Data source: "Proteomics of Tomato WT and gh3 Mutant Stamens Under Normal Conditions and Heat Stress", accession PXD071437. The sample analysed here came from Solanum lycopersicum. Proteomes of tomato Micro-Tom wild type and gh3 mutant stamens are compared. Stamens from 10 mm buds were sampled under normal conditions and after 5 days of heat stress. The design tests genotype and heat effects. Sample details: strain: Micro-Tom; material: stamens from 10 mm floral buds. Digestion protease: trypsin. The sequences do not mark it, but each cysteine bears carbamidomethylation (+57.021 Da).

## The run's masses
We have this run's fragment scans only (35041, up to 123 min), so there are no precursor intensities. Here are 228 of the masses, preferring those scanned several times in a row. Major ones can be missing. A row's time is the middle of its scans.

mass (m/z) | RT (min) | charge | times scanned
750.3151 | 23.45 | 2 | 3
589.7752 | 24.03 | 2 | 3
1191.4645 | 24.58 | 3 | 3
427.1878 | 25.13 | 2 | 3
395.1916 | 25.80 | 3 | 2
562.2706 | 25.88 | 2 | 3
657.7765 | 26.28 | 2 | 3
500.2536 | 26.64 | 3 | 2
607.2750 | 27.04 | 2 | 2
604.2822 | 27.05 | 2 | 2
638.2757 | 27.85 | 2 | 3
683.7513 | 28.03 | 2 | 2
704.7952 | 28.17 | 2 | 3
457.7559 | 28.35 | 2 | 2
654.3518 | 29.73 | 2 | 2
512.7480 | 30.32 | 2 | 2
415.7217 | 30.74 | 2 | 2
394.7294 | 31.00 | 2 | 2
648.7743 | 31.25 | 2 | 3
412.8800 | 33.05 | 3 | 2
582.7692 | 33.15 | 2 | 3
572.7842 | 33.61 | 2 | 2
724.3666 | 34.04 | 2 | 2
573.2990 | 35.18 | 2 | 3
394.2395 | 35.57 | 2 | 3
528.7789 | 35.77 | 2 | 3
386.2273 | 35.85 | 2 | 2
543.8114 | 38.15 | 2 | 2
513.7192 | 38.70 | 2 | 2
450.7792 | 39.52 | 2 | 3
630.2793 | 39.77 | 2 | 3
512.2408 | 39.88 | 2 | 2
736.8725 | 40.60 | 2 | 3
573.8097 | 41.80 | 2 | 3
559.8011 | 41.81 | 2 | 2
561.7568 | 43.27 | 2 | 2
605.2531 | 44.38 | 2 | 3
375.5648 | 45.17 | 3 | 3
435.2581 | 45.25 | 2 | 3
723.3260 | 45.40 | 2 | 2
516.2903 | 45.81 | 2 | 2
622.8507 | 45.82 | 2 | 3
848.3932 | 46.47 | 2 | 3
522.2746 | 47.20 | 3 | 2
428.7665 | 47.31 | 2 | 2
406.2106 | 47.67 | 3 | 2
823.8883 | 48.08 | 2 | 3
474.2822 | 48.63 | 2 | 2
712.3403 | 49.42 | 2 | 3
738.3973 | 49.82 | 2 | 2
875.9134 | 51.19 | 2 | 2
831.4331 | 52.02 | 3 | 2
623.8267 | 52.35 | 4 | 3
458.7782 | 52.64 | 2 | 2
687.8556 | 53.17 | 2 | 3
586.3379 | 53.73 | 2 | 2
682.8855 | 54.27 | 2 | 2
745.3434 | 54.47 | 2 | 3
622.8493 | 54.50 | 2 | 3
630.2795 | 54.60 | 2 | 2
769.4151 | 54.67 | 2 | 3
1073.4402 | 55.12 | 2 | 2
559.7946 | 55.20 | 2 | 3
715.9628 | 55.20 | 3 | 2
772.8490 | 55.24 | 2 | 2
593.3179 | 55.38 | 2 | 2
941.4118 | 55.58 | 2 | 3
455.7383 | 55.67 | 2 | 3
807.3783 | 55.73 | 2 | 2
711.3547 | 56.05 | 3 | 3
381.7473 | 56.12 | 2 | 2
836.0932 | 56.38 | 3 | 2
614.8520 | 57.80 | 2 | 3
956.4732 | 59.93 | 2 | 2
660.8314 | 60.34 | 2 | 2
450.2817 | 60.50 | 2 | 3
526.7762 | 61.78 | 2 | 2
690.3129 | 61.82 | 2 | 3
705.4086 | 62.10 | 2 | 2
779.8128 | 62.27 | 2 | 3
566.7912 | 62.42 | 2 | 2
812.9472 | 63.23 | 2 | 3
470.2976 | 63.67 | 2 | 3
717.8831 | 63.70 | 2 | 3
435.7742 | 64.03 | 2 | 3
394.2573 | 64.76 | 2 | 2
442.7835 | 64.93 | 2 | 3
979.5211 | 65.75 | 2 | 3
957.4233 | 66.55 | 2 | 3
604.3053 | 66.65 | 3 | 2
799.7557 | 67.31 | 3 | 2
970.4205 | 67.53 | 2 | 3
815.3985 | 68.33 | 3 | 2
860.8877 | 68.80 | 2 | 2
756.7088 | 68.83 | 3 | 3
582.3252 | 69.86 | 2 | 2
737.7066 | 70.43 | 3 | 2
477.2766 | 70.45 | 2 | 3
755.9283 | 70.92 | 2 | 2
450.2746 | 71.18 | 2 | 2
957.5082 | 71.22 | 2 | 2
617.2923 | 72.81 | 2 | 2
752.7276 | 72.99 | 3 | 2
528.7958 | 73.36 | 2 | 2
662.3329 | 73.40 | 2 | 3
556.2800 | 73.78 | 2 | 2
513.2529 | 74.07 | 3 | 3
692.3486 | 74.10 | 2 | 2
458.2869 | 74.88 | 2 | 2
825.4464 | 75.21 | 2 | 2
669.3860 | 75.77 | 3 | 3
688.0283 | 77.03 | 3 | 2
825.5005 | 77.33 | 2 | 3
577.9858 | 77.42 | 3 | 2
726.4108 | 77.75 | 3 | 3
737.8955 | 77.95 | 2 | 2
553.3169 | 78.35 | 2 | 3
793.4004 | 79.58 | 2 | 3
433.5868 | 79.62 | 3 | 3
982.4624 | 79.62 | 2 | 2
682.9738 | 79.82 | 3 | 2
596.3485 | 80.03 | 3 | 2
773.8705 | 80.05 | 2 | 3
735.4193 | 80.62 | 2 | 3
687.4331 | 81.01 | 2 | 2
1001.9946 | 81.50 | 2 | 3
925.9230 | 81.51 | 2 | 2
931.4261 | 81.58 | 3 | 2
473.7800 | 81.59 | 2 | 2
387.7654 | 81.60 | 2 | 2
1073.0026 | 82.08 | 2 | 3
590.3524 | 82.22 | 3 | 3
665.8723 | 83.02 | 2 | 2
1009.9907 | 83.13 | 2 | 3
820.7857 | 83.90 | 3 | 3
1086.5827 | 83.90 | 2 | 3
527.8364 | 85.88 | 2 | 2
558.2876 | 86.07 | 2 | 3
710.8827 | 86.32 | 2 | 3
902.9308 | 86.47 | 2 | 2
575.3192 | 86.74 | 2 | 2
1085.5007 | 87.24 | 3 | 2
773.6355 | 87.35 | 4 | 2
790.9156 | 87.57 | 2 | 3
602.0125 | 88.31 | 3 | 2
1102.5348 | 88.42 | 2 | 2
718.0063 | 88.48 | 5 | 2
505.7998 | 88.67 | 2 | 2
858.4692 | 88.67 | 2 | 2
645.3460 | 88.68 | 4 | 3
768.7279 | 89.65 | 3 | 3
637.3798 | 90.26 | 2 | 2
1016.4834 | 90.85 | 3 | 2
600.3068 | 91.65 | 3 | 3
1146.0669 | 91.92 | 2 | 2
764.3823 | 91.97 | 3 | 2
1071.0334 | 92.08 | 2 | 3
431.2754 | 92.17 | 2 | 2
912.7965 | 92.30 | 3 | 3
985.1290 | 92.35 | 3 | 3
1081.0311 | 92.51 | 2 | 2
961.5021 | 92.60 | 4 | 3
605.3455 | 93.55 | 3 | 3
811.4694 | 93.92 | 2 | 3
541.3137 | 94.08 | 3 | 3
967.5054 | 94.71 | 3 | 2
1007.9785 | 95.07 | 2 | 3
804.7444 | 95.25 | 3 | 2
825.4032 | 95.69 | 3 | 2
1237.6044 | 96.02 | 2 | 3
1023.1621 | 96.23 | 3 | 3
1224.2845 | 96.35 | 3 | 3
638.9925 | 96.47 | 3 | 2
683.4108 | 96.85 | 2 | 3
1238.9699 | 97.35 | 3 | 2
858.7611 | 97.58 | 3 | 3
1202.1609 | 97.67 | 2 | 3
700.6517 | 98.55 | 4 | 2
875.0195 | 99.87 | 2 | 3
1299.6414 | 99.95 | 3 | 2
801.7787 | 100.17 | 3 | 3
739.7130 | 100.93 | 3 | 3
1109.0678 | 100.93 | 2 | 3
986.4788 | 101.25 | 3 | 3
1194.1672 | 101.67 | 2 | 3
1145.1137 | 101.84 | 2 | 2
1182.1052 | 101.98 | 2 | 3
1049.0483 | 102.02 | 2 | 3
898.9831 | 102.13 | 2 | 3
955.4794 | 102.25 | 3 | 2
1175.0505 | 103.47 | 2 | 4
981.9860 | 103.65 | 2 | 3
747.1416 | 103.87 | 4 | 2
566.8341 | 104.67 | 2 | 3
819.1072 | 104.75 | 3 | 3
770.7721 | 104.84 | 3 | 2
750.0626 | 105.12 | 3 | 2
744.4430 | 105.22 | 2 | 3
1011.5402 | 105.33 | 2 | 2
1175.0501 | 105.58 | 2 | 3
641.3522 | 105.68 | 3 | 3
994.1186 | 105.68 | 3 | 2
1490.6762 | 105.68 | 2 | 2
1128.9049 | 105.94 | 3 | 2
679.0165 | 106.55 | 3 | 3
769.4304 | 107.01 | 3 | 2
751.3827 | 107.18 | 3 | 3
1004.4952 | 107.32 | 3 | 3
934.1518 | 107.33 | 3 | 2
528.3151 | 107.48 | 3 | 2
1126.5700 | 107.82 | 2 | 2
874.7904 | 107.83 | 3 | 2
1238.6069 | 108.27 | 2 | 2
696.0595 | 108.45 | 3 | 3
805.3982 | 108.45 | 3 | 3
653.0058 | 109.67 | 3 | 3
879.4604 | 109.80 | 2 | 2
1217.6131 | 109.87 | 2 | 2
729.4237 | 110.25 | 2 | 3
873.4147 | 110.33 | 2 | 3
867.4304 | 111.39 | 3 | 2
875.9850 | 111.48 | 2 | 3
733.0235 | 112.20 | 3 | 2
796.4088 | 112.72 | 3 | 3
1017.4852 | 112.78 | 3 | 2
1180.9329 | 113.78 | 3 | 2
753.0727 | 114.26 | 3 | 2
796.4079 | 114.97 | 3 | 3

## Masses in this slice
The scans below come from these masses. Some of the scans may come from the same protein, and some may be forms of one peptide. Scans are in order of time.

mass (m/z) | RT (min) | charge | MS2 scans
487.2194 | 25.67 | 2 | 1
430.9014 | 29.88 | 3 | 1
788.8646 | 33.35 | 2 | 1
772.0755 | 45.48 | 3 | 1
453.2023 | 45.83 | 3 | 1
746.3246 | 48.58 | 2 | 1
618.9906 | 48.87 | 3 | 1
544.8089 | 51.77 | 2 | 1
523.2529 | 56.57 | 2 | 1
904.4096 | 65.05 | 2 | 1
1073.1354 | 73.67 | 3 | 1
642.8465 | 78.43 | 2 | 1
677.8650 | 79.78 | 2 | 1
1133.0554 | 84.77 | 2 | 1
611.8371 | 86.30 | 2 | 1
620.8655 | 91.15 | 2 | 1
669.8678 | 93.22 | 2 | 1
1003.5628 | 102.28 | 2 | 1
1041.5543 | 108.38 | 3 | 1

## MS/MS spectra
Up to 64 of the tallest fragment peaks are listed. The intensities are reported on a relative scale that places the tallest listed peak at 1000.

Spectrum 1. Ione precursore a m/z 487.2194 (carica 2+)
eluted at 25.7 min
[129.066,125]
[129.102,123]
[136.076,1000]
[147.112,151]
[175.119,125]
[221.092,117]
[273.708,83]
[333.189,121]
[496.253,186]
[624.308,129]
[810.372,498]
Plausible peptides:
1) YGEQYASR [0.90]
Peak labels:
[129.066,125] <?>
[129.102,123] <?>
[136.076,1000] <imm. Y>
[147.112,151] <?>
[175.119,125] <y1>
[221.092,117] <b2>
[273.708,83] <?>
[333.189,121] <y3>
[496.253,186] <y4>
[624.308,129] <y5>
[810.372,498] <y7>

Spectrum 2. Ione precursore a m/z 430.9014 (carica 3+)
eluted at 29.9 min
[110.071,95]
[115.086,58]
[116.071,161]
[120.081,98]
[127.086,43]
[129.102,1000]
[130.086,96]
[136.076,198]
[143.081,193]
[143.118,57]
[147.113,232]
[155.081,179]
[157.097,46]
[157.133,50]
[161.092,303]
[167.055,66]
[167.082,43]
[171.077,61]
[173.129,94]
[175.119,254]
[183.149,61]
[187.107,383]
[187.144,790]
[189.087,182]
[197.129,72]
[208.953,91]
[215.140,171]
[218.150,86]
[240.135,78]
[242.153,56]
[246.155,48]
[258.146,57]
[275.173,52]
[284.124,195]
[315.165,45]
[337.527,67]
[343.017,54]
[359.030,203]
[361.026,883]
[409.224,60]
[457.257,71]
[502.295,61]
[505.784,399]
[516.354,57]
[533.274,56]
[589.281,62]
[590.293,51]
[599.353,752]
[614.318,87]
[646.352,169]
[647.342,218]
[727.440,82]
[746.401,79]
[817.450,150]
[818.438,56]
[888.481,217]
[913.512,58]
Plausible peptides:
1) TSTLAADDKIQK [0.99]
Peak labels:
[110.071,95] <?>
[115.086,58] <?>
[116.071,161] <?>
[120.081,98] <?>
[127.086,43] <?>
[129.102,1000] <y1-H2O>
[130.086,96] <y1-NH3>
[136.076,198] <?>
[143.081,193] <?>
[143.118,57] <?>
[147.113,232] <y1>
[155.081,179] <?>
[157.097,46] <?>
[157.133,50] <?>
[161.092,303] <a2>
[167.055,66] <?>
[167.082,43] <?>
[171.077,61] <b2-H2O>
[173.129,94] <?>
[175.119,254] <?>
[183.149,61] <?>
[187.107,383] <?>
[187.144,790] <?>
[189.087,182] <b2>
[197.129,72] <?>
[208.953,91] <?>
[215.140,171] <?>
[218.150,86] <?>
[240.135,78] <?>
[242.153,56] <?>
[246.155,48] <?>
[258.146,57] <y2-NH3>
[275.173,52] <y2>
[284.124,195] <?>
[315.165,45] <?>
[337.527,67] <?>
[343.017,54] <?>
[359.030,203] <?>
[361.026,883] <?>
[409.224,60] <y7++>
[457.257,71] <?>
[502.295,61] <?>
[505.784,399] <?>
[516.354,57] <y4>
[533.274,56] <?>
[589.281,62] <?>
[590.293,51] <?>
[599.353,752] <?>
[614.318,87] <?>
[646.352,169] <?>
[647.342,218] <?>
[727.440,82] <?>
[746.401,79] <y6>
[817.450,150] <y7>
[818.438,56] <?>
[888.481,217] <y8>
[913.512,58] <?>

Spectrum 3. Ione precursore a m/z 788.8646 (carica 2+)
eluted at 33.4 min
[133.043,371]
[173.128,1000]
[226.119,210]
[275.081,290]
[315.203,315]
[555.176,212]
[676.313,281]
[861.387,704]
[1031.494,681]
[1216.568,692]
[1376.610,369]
Plausible peptides:
1) TVCGGAGINACSNPAK [0.90]
Peak labels:
[133.043,371] <imm. C(cam)>
[173.128,1000] <a2>
[226.119,210] <?>
[275.081,290] <internal CGG>
[315.203,315] <y3>
[555.176,212] <?>
[676.313,281] <y6>
[861.387,704] <y8>
[1031.494,681] <y10>
[1216.568,692] <y13>
[1376.610,369] <y14>

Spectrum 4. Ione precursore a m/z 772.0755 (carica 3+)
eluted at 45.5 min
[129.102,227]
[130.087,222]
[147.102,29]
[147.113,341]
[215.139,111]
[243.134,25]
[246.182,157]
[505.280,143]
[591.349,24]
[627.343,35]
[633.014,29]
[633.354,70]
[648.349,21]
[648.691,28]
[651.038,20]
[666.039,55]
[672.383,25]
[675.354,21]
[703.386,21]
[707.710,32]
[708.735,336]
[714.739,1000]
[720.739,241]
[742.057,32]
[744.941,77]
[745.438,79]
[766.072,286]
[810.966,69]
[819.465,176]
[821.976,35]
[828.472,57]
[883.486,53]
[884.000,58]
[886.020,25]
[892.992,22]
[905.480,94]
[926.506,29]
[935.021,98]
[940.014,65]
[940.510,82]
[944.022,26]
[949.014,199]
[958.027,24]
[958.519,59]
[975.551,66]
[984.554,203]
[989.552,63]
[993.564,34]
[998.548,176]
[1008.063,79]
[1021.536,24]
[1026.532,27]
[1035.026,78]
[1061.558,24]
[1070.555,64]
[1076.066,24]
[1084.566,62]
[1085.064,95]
Plausible peptides: unidentified

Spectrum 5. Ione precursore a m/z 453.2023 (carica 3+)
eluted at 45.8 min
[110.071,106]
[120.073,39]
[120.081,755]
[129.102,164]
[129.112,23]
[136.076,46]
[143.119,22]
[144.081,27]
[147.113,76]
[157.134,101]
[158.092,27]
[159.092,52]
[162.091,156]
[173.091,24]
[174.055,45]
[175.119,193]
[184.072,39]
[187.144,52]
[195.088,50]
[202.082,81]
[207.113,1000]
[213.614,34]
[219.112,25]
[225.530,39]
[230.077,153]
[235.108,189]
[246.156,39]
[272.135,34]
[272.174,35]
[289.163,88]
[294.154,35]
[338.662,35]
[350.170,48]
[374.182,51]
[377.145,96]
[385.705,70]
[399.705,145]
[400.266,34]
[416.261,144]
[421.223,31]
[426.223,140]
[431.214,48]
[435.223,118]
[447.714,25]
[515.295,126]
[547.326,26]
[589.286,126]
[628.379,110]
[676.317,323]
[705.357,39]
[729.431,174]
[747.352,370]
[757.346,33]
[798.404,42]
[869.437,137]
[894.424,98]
Plausible peptides:
1) SFNDFASYHNR [0.99]
Peak labels:
[110.071,106] <imm. H>
[120.073,39] <?>
[120.081,755] <imm. F>
[129.102,164] <?>
[129.112,23] <?>
[136.076,46] <imm. Y>
[143.119,22] <?>
[144.081,27] <?>
[147.113,76] <?>
[157.134,101] <?>
[158.092,27] <y1-NH3>
[159.092,52] <?>
[162.091,156] <?>
[173.091,24] <?>
[174.055,45] <?>
[175.119,193] <y1>
[184.072,39] <?>
[187.144,52] <?>
[195.088,50] <?>
[202.082,81] <internal ND-CO>
[207.113,1000] <a2>
[213.614,34] <y3++>
[219.112,25] <internal FA>
[225.530,39] <?>
[230.077,153] <internal ND>
[235.108,189] <b2>
[246.156,39] <?>
[272.135,34] <y2-NH3>
[272.174,35] <?>
[289.163,88] <y2>
[294.154,35] <?>
[338.662,35] <y5++>
[350.170,48] <?>
[374.182,51] <y6++>
[377.145,96] <internal FND>
[385.705,70] <?>
[399.705,145] <?>
[400.266,34] <?>
[416.261,144] <?>
[421.223,31] <?>
[426.223,140] <y3>
[431.214,48] <?>
[435.223,118] <?>
[447.714,25] <y7++>
[515.295,126] <?>
[547.326,26] <?>
[589.286,126] <y4>
[628.379,110] <?>
[676.317,323] <y5>
[705.357,39] <?>
[729.431,174] <?>
[747.352,370] <y6>
[757.346,33] <?>
[798.404,42] <?>
[869.437,137] <?>
[894.424,98] <y7>

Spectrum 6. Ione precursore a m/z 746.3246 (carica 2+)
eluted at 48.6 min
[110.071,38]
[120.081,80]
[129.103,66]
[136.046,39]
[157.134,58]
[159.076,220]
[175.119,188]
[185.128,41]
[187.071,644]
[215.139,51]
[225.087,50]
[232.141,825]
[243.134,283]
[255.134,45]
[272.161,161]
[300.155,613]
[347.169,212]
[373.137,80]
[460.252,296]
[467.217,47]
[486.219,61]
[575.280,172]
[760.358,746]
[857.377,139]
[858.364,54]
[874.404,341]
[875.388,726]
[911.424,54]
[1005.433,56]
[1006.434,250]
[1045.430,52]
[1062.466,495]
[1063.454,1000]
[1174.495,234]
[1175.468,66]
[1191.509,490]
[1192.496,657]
Plausible peptides: unassigned

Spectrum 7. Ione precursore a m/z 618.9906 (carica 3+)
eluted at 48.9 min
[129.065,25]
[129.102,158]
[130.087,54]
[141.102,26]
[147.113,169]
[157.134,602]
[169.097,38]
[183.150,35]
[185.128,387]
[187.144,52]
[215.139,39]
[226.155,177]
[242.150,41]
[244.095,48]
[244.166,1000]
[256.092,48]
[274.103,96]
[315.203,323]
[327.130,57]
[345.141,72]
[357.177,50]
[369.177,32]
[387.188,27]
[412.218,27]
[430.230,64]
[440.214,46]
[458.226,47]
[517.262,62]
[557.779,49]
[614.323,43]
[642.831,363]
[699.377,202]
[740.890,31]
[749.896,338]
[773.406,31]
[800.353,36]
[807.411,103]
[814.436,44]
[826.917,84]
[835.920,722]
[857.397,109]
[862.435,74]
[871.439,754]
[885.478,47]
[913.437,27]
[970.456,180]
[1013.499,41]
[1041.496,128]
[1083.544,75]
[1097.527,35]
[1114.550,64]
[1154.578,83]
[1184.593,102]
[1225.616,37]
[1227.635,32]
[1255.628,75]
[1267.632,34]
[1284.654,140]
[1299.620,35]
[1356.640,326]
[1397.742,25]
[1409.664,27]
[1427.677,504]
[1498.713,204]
Plausible peptides: no peptide assigned

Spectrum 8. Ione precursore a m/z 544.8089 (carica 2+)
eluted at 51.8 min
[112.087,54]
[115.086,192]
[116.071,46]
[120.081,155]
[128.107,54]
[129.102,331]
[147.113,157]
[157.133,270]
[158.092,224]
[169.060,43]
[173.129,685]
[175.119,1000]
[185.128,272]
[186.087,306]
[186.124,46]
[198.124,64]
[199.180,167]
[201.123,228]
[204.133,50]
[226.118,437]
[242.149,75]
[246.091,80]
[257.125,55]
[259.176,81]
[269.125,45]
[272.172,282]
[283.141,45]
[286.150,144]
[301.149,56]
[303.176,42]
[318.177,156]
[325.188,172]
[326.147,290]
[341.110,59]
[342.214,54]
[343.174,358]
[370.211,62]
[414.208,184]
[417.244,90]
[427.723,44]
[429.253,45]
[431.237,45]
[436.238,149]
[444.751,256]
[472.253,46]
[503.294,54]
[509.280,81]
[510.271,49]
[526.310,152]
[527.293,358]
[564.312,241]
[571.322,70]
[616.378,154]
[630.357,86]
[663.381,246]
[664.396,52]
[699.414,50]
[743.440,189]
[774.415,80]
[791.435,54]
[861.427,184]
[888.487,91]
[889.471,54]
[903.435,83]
Plausible peptides:
1) TVPQVFVNGK [0.99]
Peak labels:
[112.087,54] <?>
[115.086,192] <?>
[116.071,46] <?>
[120.081,155] <imm. F>
[128.107,54] <?>
[129.102,331] <y1-H2O>
[147.113,157] <y1>
[157.133,270] <?>
[158.092,224] <?>
[169.060,43] <?>
[173.129,685] <a2>
[175.119,1000] <?>
[185.128,272] <?>
[186.087,306] <?>
[186.124,46] <y2-H2O>
[198.124,64] <?>
[199.180,167] <?>
[201.123,228] <b2>
[204.133,50] <y2>
[226.118,437] <?>
[242.149,75] <?>
[246.091,80] <?>
[257.125,55] <?>
[259.176,81] <?>
[269.125,45] <?>
[272.172,282] <?>
[283.141,45] <?>
[286.150,144] <?>
[301.149,56] <y3-NH3>
[303.176,42] <?>
[318.177,156] <y3>
[325.188,172] <internal VPQ>
[326.147,290] <?>
[341.110,59] <?>
[342.214,54] <?>
[343.174,358] <?>
[370.211,62] <?>
[414.208,184] <?>
[417.244,90] <y4>
[427.723,44] <?>
[429.253,45] <?>
[431.237,45] <?>
[436.238,149] <y8-NH3++>
[444.751,256] <y8++>
[472.253,46] <internal PQVF>
[503.294,54] <?>
[509.280,81] <?>
[510.271,49] <?>
[526.310,152] <?>
[527.293,358] <?>
[564.312,241] <y5>
[571.322,70] <internal PQVFV>
[616.378,154] <?>
[630.357,86] <?>
[663.381,246] <y6>
[664.396,52] <?>
[699.414,50] <?>
[743.440,189] <?>
[774.415,80] <y7-NH3>
[791.435,54] <y7>
[861.427,184] <?>
[888.487,91] <y8>
[889.471,54] <?>
[903.435,83] <?>

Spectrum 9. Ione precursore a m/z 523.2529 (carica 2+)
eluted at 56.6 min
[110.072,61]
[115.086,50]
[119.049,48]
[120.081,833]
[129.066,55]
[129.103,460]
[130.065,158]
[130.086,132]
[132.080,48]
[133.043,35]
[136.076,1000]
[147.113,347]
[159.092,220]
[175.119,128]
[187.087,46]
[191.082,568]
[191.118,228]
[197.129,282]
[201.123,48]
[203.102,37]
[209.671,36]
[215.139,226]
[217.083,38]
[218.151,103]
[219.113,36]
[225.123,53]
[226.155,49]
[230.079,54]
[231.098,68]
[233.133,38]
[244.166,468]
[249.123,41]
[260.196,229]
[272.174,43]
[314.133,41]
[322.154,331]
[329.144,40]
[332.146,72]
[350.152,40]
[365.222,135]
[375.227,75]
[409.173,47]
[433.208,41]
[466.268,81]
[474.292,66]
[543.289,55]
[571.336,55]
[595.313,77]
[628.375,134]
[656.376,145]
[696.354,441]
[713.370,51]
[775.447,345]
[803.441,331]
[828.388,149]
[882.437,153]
Plausible peptides:
1) YWTETFAK [0.99]
Peak labels:
[110.072,61] <?>
[115.086,50] <?>
[119.049,48] <?>
[120.081,833] <imm. F>
[129.066,55] <?>
[129.103,460] <y1-H2O>
[130.065,158] <?>
[130.086,132] <y1-NH3>
[132.080,48] <?>
[133.043,35] <?>
[136.076,1000] <imm. Y>
[147.113,347] <y1>
[159.092,220] <imm. W>
[175.119,128] <?>
[187.087,46] <?>
[191.082,568] <?>
[191.118,228] <internal FA-CO>
[197.129,282] <?>
[201.123,48] <y2-NH3>
[203.102,37] <internal TE-CO>
[209.671,36] <?>
[215.139,226] <?>
[217.083,38] <?>
[218.151,103] <y2>
[219.113,36] <internal FA>
[225.123,53] <y4-NH3++>
[226.155,49] <?>
[230.079,54] <?>
[231.098,68] <internal TE>
[233.133,38] <?>
[244.166,468] <?>
[249.123,41] <internal TF>
[260.196,229] <?>
[272.174,43] <?>
[314.133,41] <?>
[322.154,331] <a2>
[329.144,40] <?>
[332.146,72] <b2-H2O>
[350.152,40] <b2>
[365.222,135] <y3>
[375.227,75] <?>
[409.173,47] <?>
[433.208,41] <y7-NH3++>
[466.268,81] <y4>
[474.292,66] <?>
[543.289,55] <?>
[571.336,55] <?>
[595.313,77] <y5>
[628.375,134] <?>
[656.376,145] <?>
[696.354,441] <y6>
[713.370,51] <?>
[775.447,345] <?>
[803.441,331] <?>
[828.388,149] <?>
[882.437,153] <y7>

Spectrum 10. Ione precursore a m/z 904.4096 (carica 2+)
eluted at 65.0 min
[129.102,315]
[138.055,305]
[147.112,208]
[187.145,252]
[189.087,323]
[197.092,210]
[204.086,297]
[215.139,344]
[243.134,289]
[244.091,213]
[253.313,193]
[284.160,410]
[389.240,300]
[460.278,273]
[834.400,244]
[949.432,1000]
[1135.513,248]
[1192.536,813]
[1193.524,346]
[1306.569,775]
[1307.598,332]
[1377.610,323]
Plausible peptides:
1) STLEANGWDENMALEK [0.99]
Peak labels:
[129.102,315] <y1-H2O>
[138.055,305] <?>
[147.112,208] <y1>
[187.145,252] <internal TL-CO>
[189.087,323] <b2>
[197.092,210] <?>
[204.086,297] <?>
[215.139,344] <internal TL>
[243.134,289] <internal LE>
[244.091,213] <internal EN>
[253.313,193] <?>
[284.160,410] <b3-H2O>
[389.240,300] <y3>
[460.278,273] <y4>
[834.400,244] <y7>
[949.432,1000] <y8>
[1135.513,248] <y9>
[1192.536,813] <y10>
[1193.524,346] <?>
[1306.569,775] <y11>
[1307.598,332] <?>
[1377.610,323] <y12>

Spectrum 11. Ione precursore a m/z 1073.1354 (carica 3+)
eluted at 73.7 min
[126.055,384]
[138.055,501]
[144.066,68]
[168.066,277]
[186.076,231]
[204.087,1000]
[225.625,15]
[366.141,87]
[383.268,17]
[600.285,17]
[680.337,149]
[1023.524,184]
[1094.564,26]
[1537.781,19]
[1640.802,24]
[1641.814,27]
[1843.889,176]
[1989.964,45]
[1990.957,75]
Plausible peptides: unassigned

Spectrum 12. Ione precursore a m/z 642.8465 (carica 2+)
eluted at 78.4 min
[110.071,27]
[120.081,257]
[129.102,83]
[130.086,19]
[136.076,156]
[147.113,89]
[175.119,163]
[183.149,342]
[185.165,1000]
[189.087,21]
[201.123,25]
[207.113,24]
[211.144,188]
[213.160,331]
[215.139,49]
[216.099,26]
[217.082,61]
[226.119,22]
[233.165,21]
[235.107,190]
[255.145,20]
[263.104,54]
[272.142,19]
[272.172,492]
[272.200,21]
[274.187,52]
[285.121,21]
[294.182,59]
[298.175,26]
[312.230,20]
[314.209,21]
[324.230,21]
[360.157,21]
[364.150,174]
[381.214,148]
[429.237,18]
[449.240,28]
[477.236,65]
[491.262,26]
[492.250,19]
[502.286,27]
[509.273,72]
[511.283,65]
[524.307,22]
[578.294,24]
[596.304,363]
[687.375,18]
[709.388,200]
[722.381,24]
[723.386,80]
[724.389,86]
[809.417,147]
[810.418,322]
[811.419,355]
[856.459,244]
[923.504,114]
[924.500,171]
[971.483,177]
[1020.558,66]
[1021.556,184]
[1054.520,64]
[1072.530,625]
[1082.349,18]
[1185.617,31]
Plausible peptides:
1) VITDFISQSFK [0.99]
Peak labels:
[110.071,27] <?>
[120.081,257] <imm. F>
[129.102,83] <y1-H2O>
[130.086,19] <y1-NH3>
[136.076,156] <?>
[147.113,89] <y1>
[175.119,163] <?>
[183.149,342] <?>
[185.165,1000] <a2>
[189.087,21] <internal TD-CO>
[201.123,25] <internal IS>
[207.113,24] <internal SF-CO>
[211.144,188] <?>
[213.160,331] <b2>
[215.139,49] <internal IT>
[216.099,26] <internal SQ>
[217.082,61] <internal TD>
[226.119,22] <?>
[233.165,21] <?>
[235.107,190] <internal SF>
[255.145,20] <?>
[263.104,54] <internal DF>
[272.142,19] <?>
[272.172,492] <?>
[272.200,21] <?>
[274.187,52] <?>
[285.121,21] <?>
[294.182,59] <y2>
[298.175,26] <?>
[312.230,20] <?>
[314.209,21] <b3>
[324.230,21] <?>
[360.157,21] <?>
[364.150,174] <internal TDF>
[381.214,148] <y3>
[429.237,18] <b4>
[449.240,28] <?>
[477.236,65] <y8-H2O++>
[491.262,26] <y4-H2O>
[492.250,19] <y4-NH3>
[502.286,27] <?>
[509.273,72] <y4>
[511.283,65] <?>
[524.307,22] <?>
[578.294,24] <y5-H2O>
[596.304,363] <y5>
[687.375,18] <?>
[709.388,200] <y6>
[722.381,24] <?>
[723.386,80] <?>
[724.389,86] <?>
[809.417,147] <?>
[810.418,322] <?>
[811.419,355] <?>
[856.459,244] <y7>
[923.504,114] <?>
[924.500,171] <?>
[971.483,177] <y8>
[1020.558,66] <?>
[1021.556,184] <?>
[1054.520,64] <y9-H2O>
[1072.530,625] <y9>
[1082.349,18] <?>
[1185.617,31] <y10>

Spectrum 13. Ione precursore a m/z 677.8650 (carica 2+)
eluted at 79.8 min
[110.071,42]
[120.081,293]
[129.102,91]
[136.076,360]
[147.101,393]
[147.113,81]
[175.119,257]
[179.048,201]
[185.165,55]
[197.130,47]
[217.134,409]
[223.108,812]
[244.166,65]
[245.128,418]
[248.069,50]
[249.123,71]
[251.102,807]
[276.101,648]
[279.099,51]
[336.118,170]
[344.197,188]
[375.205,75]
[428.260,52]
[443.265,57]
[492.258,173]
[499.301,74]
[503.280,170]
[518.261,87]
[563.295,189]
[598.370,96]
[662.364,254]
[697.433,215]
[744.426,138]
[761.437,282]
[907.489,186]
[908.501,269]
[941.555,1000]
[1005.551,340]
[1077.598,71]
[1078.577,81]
Plausible peptides:
1) SYVPFVVAGIM[+15.9949]R [0.99]
Peak labels:
[110.071,42] <?>
[120.081,293] <imm. F>
[129.102,91] <?>
[136.076,360] <imm. Y>
[147.101,393] <?>
[147.113,81] <?>
[175.119,257] <y1>
[179.048,201] <?>
[185.165,55] <?>
[197.130,47] <internal VP>
[217.134,409] <internal PF-CO>
[223.108,812] <a2>
[244.166,65] <?>
[245.128,418] <internal PF>
[248.069,50] <?>
[249.123,71] <?>
[251.102,807] <b2>
[276.101,648] <?>
[279.099,51] <?>
[336.118,170] <?>
[344.197,188] <internal VPF>
[375.205,75] <?>
[428.260,52] <y4-CH4SO>
[443.265,57] <internal VPFV>
[492.258,173] <y4>
[499.301,74] <y5-CH4SO>
[503.280,170] <y9++>
[518.261,87] <?>
[563.295,189] <y5>
[598.370,96] <y6-CH4SO>
[662.364,254] <y6>
[697.433,215] <y7-CH4SO>
[744.426,138] <?>
[761.437,282] <y7>
[907.489,186] <?>
[908.501,269] <y8>
[941.555,1000] <y9-CH4SO>
[1005.551,340] <y9>
[1077.598,71] <?>
[1078.577,81] <?>
Likely co-fragmented peptide: YDGLYLIEVDR, charge 2, m/z 678.35; its peaks: 279.099 [b2], 336.118 [b3], 744.426 [y6], 907.489 [y7], 1077.598 [y9]

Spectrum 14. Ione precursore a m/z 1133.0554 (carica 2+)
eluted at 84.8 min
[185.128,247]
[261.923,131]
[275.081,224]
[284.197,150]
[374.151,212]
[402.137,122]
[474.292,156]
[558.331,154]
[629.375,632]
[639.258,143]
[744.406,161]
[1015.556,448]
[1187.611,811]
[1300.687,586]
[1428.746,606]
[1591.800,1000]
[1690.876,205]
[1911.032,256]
Plausible peptides:
1) CNVNSVYQLGDSLADAGNVIR [0.99]
Peak labels:
[185.128,247] <internal LA>
[261.923,131] <?>
[275.081,224] <b2>
[284.197,150] <?>
[374.151,212] <b3>
[402.137,122] <?>
[474.292,156] <?>
[558.331,154] <y5>
[629.375,632] <y6>
[639.258,143] <?>
[744.406,161] <y7>
[1015.556,448] <y10>
[1187.611,811] <y12>
[1300.687,586] <y13>
[1428.746,606] <y14>
[1591.800,1000] <y15>
[1690.876,205] <y16>
[1911.032,256] <?>

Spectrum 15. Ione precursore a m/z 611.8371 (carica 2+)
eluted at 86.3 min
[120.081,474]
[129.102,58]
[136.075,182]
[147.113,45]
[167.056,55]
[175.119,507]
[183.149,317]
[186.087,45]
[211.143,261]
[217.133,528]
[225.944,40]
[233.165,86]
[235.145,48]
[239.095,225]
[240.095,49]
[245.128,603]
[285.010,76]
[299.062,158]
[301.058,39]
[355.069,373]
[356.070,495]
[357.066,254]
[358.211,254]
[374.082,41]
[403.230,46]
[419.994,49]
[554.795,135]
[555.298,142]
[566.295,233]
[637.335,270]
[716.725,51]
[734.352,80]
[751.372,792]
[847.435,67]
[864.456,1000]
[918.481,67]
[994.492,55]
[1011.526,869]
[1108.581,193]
Plausible peptides:
1) LPFLNAYLDR at M+1 [0.99]
Peak labels:
[120.081,474] <imm. F>
[129.102,58] <?>
[136.075,182] <imm. Y>
[147.113,45] <?>
[167.056,55] <?>
[175.119,507] <y1>
[183.149,317] <a2>
[186.087,45] <internal NA>
[211.143,261] <b2>
[217.133,528] <internal PF-CO>
[225.944,40] <?>
[233.165,86] <?>
[235.145,48] <?>
[239.095,225] <?>
[240.095,49] <?>
[245.128,603] <internal PF>
[285.010,76] <?>
[299.062,158] <?>
[301.058,39] <?>
[355.069,373] <?>
[356.070,495] <?>
[357.066,254] <?>
[358.211,254] <b3>
[374.082,41] <?>
[403.230,46] <y3>
[419.994,49] <?>
[554.795,135] <y9++>
[555.298,142] <y9++ M+1>
[566.295,233] <y4>
[637.335,270] <y5>
[716.725,51] <?>
[734.352,80] <y6-NH3>
[751.372,792] <y6>
[847.435,67] <y7-NH3>
[864.456,1000] <y7>
[918.481,67] <?>
[994.492,55] <y8-NH3>
[1011.526,869] <y8>
[1108.581,193] <y9>

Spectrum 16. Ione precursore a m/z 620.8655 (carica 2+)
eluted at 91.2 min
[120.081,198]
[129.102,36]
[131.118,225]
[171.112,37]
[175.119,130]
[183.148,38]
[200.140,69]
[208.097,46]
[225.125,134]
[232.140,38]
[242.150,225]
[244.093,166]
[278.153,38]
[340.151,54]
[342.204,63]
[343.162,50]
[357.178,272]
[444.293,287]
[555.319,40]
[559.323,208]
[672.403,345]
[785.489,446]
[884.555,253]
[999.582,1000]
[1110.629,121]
Plausible peptides:
1) IQDVLLDLVGR [0.99]
Peak labels:
[120.081,198] <?>
[129.102,36] <?>
[131.118,225] <?>
[171.112,37] <?>
[175.119,130] <y1>
[183.148,38] <?>
[200.140,69] <?>
[208.097,46] <?>
[225.125,134] <b2-NH3>
[232.140,38] <y2>
[242.150,225] <b2>
[244.093,166] <internal QD>
[278.153,38] <?>
[340.151,54] <b3-NH3>
[342.204,63] <internal LLD>
[343.162,50] <internal QDV>
[357.178,272] <b3>
[444.293,287] <y4>
[555.319,40] <y10-H2O++>
[559.323,208] <y5>
[672.403,345] <y6>
[785.489,446] <y7>
[884.555,253] <y8>
[999.582,1000] <y9>
[1110.629,121] <?>

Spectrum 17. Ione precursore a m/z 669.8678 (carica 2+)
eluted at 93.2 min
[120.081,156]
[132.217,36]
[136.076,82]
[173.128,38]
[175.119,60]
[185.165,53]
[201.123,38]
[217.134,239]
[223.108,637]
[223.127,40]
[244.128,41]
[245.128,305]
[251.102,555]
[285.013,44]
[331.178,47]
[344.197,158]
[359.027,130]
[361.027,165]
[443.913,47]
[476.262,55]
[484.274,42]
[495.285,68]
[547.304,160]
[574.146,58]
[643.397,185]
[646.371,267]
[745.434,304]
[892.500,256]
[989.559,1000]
Relative to scan 13, the neutral mass is about 15.99 Da lighter. Shared peaks include that scan's b2 and y1. Moved by the same mass: scan 13's y4 to 476.262, y5 to 547.304, y6 to 646.371, y7 to 745.434, y8 to 892.500.
Plausible peptides:
1) SYVPFVVAGIMR [0.99]
Peak labels:
[120.081,156] <imm. F>
[132.217,36] <?>
[136.076,82] <imm. Y>
[173.128,38] <?>
[175.119,60] <y1>
[185.165,53] <?>
[201.123,38] <?>
[217.134,239] <internal PF-CO>
[223.108,637] <a2>
[223.127,40] <?>
[244.128,41] <?>
[245.128,305] <internal PF>
[251.102,555] <b2>
[285.013,44] <?>
[331.178,47] <?>
[344.197,158] <internal VPF>
[359.027,130] <?>
[361.027,165] <?>
[443.913,47] <?>
[476.262,55] <y4>
[484.274,42] <?>
[495.285,68] <y9++>
[547.304,160] <y5>
[574.146,58] <?>
[643.397,185] <?>
[646.371,267] <y6>
[745.434,304] <y7>
[892.500,256] <y8>
[989.559,1000] <y9>

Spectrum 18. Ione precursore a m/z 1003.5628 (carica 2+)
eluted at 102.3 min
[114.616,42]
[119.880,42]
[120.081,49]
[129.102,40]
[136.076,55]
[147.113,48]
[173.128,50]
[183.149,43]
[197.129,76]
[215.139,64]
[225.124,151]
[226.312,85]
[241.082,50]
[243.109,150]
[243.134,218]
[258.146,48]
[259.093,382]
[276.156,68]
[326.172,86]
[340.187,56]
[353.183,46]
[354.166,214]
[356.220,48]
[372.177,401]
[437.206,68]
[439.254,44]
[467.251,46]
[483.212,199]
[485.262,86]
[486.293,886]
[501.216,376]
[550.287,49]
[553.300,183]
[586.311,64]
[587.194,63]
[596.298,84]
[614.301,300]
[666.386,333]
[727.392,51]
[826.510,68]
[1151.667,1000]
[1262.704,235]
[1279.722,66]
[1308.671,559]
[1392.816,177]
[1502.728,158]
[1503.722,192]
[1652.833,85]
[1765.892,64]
Plausible peptides:
1) ELEEILQPLDINIPLEK [0.90]
Peak labels:
[114.616,42] <?>
[119.880,42] <?>
[120.081,49] <?>
[129.102,40] <y1-H2O>
[136.076,55] <?>
[147.113,48] <y1>
[173.128,50] <?>
[183.149,43] <?>
[197.129,76] <?>
[215.139,64] <a2>
[225.124,151] <b2-H2O>
[226.312,85] <?>
[241.082,50] <internal EE-H2O>
[243.109,150] <?>
[243.134,218] <b2>
[258.146,48] <y2-H2O>
[259.093,382] <internal EE>
[276.156,68] <y2>
[326.172,86] <internal PLD>
[340.187,56] <internal PLE>
[353.183,46] <?>
[354.166,214] <b3-H2O>
[356.220,48] <internal EIL>
[372.177,401] <b3>
[437.206,68] <?>
[439.254,44] <internal PLDI>
[467.251,46] <?>
[483.212,199] <b4-H2O>
[485.262,86] <internal LEEI>
[486.293,886] <y4>
[501.216,376] <b4>
[550.287,49] <?>
[553.300,183] <internal PLDIN>
[586.311,64] <a5>
[587.194,63] <?>
[596.298,84] <b5-H2O>
[614.301,300] <b5>
[666.386,333] <internal PLDINI>
[727.392,51] <b6>
[826.510,68] <y7>
[1151.667,1000] <y10>
[1262.704,235] <y11-NH3>
[1279.722,66] <y11>
[1308.671,559] <?>
[1392.816,177] <y12>
[1502.728,158] <?>
[1503.722,192] <?>
[1652.833,85] <?>
[1765.892,64] <?>

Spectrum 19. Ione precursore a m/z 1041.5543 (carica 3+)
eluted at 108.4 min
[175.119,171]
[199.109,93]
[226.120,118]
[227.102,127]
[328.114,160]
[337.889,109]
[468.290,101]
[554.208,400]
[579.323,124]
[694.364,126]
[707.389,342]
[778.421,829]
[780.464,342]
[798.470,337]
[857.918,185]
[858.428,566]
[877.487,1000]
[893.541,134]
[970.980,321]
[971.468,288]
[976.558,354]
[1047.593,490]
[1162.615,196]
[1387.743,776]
Plausible peptides:
1) TALLSIQALLSAPEPDDPQDAVVAQQYLR [0.90]
Peak labels:
[175.119,171] <y1>
[199.109,93] <internal PE-CO>
[226.120,118] <internal PQ>
[227.102,127] <internal PE>
[328.114,160] <internal PDD>
[337.889,109] <?>
[468.290,101] <?>
[554.208,400] <internal PEPDD>
[579.323,124] <y4>
[694.364,126] <y12++>
[707.389,342] <y5>
[778.421,829] <y6>
[780.464,342] <b8-H2O>
[798.470,337] <b8>
[857.918,185] <y15++>
[858.428,566] <?>
[877.487,1000] <y7>
[893.541,134] <b9-H2O>
[970.980,321] <y17++>
[971.468,288] <?>
[976.558,354] <y8>
[1047.593,490] <y9>
[1162.615,196] <y10>
[1387.743,776] <y12>

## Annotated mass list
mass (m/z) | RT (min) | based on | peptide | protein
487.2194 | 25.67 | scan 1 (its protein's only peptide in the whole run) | YGEQYASR | Uncharacterized protein (A0A3Q7J081) (rests on one peptide)
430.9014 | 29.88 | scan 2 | TSTLAADDKIQK | E2 ubiquitin-conjugating enzyme (A0A3Q7H275)
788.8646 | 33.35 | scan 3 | TVCGGAGINACSNPAK | Uncharacterized protein (A0A3Q7J566)
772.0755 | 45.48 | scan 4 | unlabelled | -
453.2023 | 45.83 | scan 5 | SFNDFASYHNR | Uncharacterized protein (A0A3Q7J566)
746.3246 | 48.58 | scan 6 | unlabelled | -
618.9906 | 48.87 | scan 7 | unlabelled | -
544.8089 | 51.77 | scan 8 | TVPQVFVNGK | Glutaredoxin domain-containing protein (A0A3Q7FUP4)
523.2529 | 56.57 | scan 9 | YWTETFAK | E2 ubiquitin-conjugating enzyme (A0A3Q7H275)
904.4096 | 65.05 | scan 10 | STLEANGWDENMALEK | E2 ubiquitin-conjugating enzyme (A0A3Q7H275)
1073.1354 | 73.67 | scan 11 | unlabelled | -
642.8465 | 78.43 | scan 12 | VITDFISQSFK | Uncharacterized protein (A0A3Q7J566)
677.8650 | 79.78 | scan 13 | SYVPFVVAGIM[+15.9949]R | Uncharacterized protein (A0A3Q7J566)
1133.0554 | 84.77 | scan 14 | CNVNSVYQLGDSLADAGNVIR | Uncharacterized protein (A0A3Q7J566)
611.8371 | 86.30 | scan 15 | LPFLNAYLDR at M+1 | Uncharacterized protein (A0A3Q7J566)
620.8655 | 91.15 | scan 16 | IQDVLLDLVGR | Glutaredoxin domain-containing protein (A0A3Q7FUP4)
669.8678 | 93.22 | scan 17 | SYVPFVVAGIMR | Uncharacterized protein (A0A3Q7J566)
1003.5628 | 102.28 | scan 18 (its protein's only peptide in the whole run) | ELEEILQPLDINIPLEK | PTM/DIR17-like Tudor domain-containing protein (A0A3Q7H510) (rests on one peptide)
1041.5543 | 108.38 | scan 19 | TALLSIQALLSAPEPDDPQDAVVAQQYLR | E2 ubiquitin-conjugating enzyme (A0A3Q7H275)

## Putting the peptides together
- Scans 2, 9, 10 and 19: 4 peptides of E2 ubiquitin-conjugating enzyme (A0A3Q7H275). These scans cover residues 140-168, 179-198 and 211-226 of its 230 residues.
- Scans 3, 5, 12, 13, 14, 15 and 17: 6 peptides of Uncharacterized protein (LOC101257443, A0A3Q7J566). These scans cover residues 30-50, 82-102, 192-203, 250-260 and 321-336 of its 369 residues.
- Scans 8 and 16: 2 peptides of Glutaredoxin domain-containing protein (LOC101247085, A0A3Q7FUP4). These scans cover residues 180-190 and 192-201 of its 225 residues.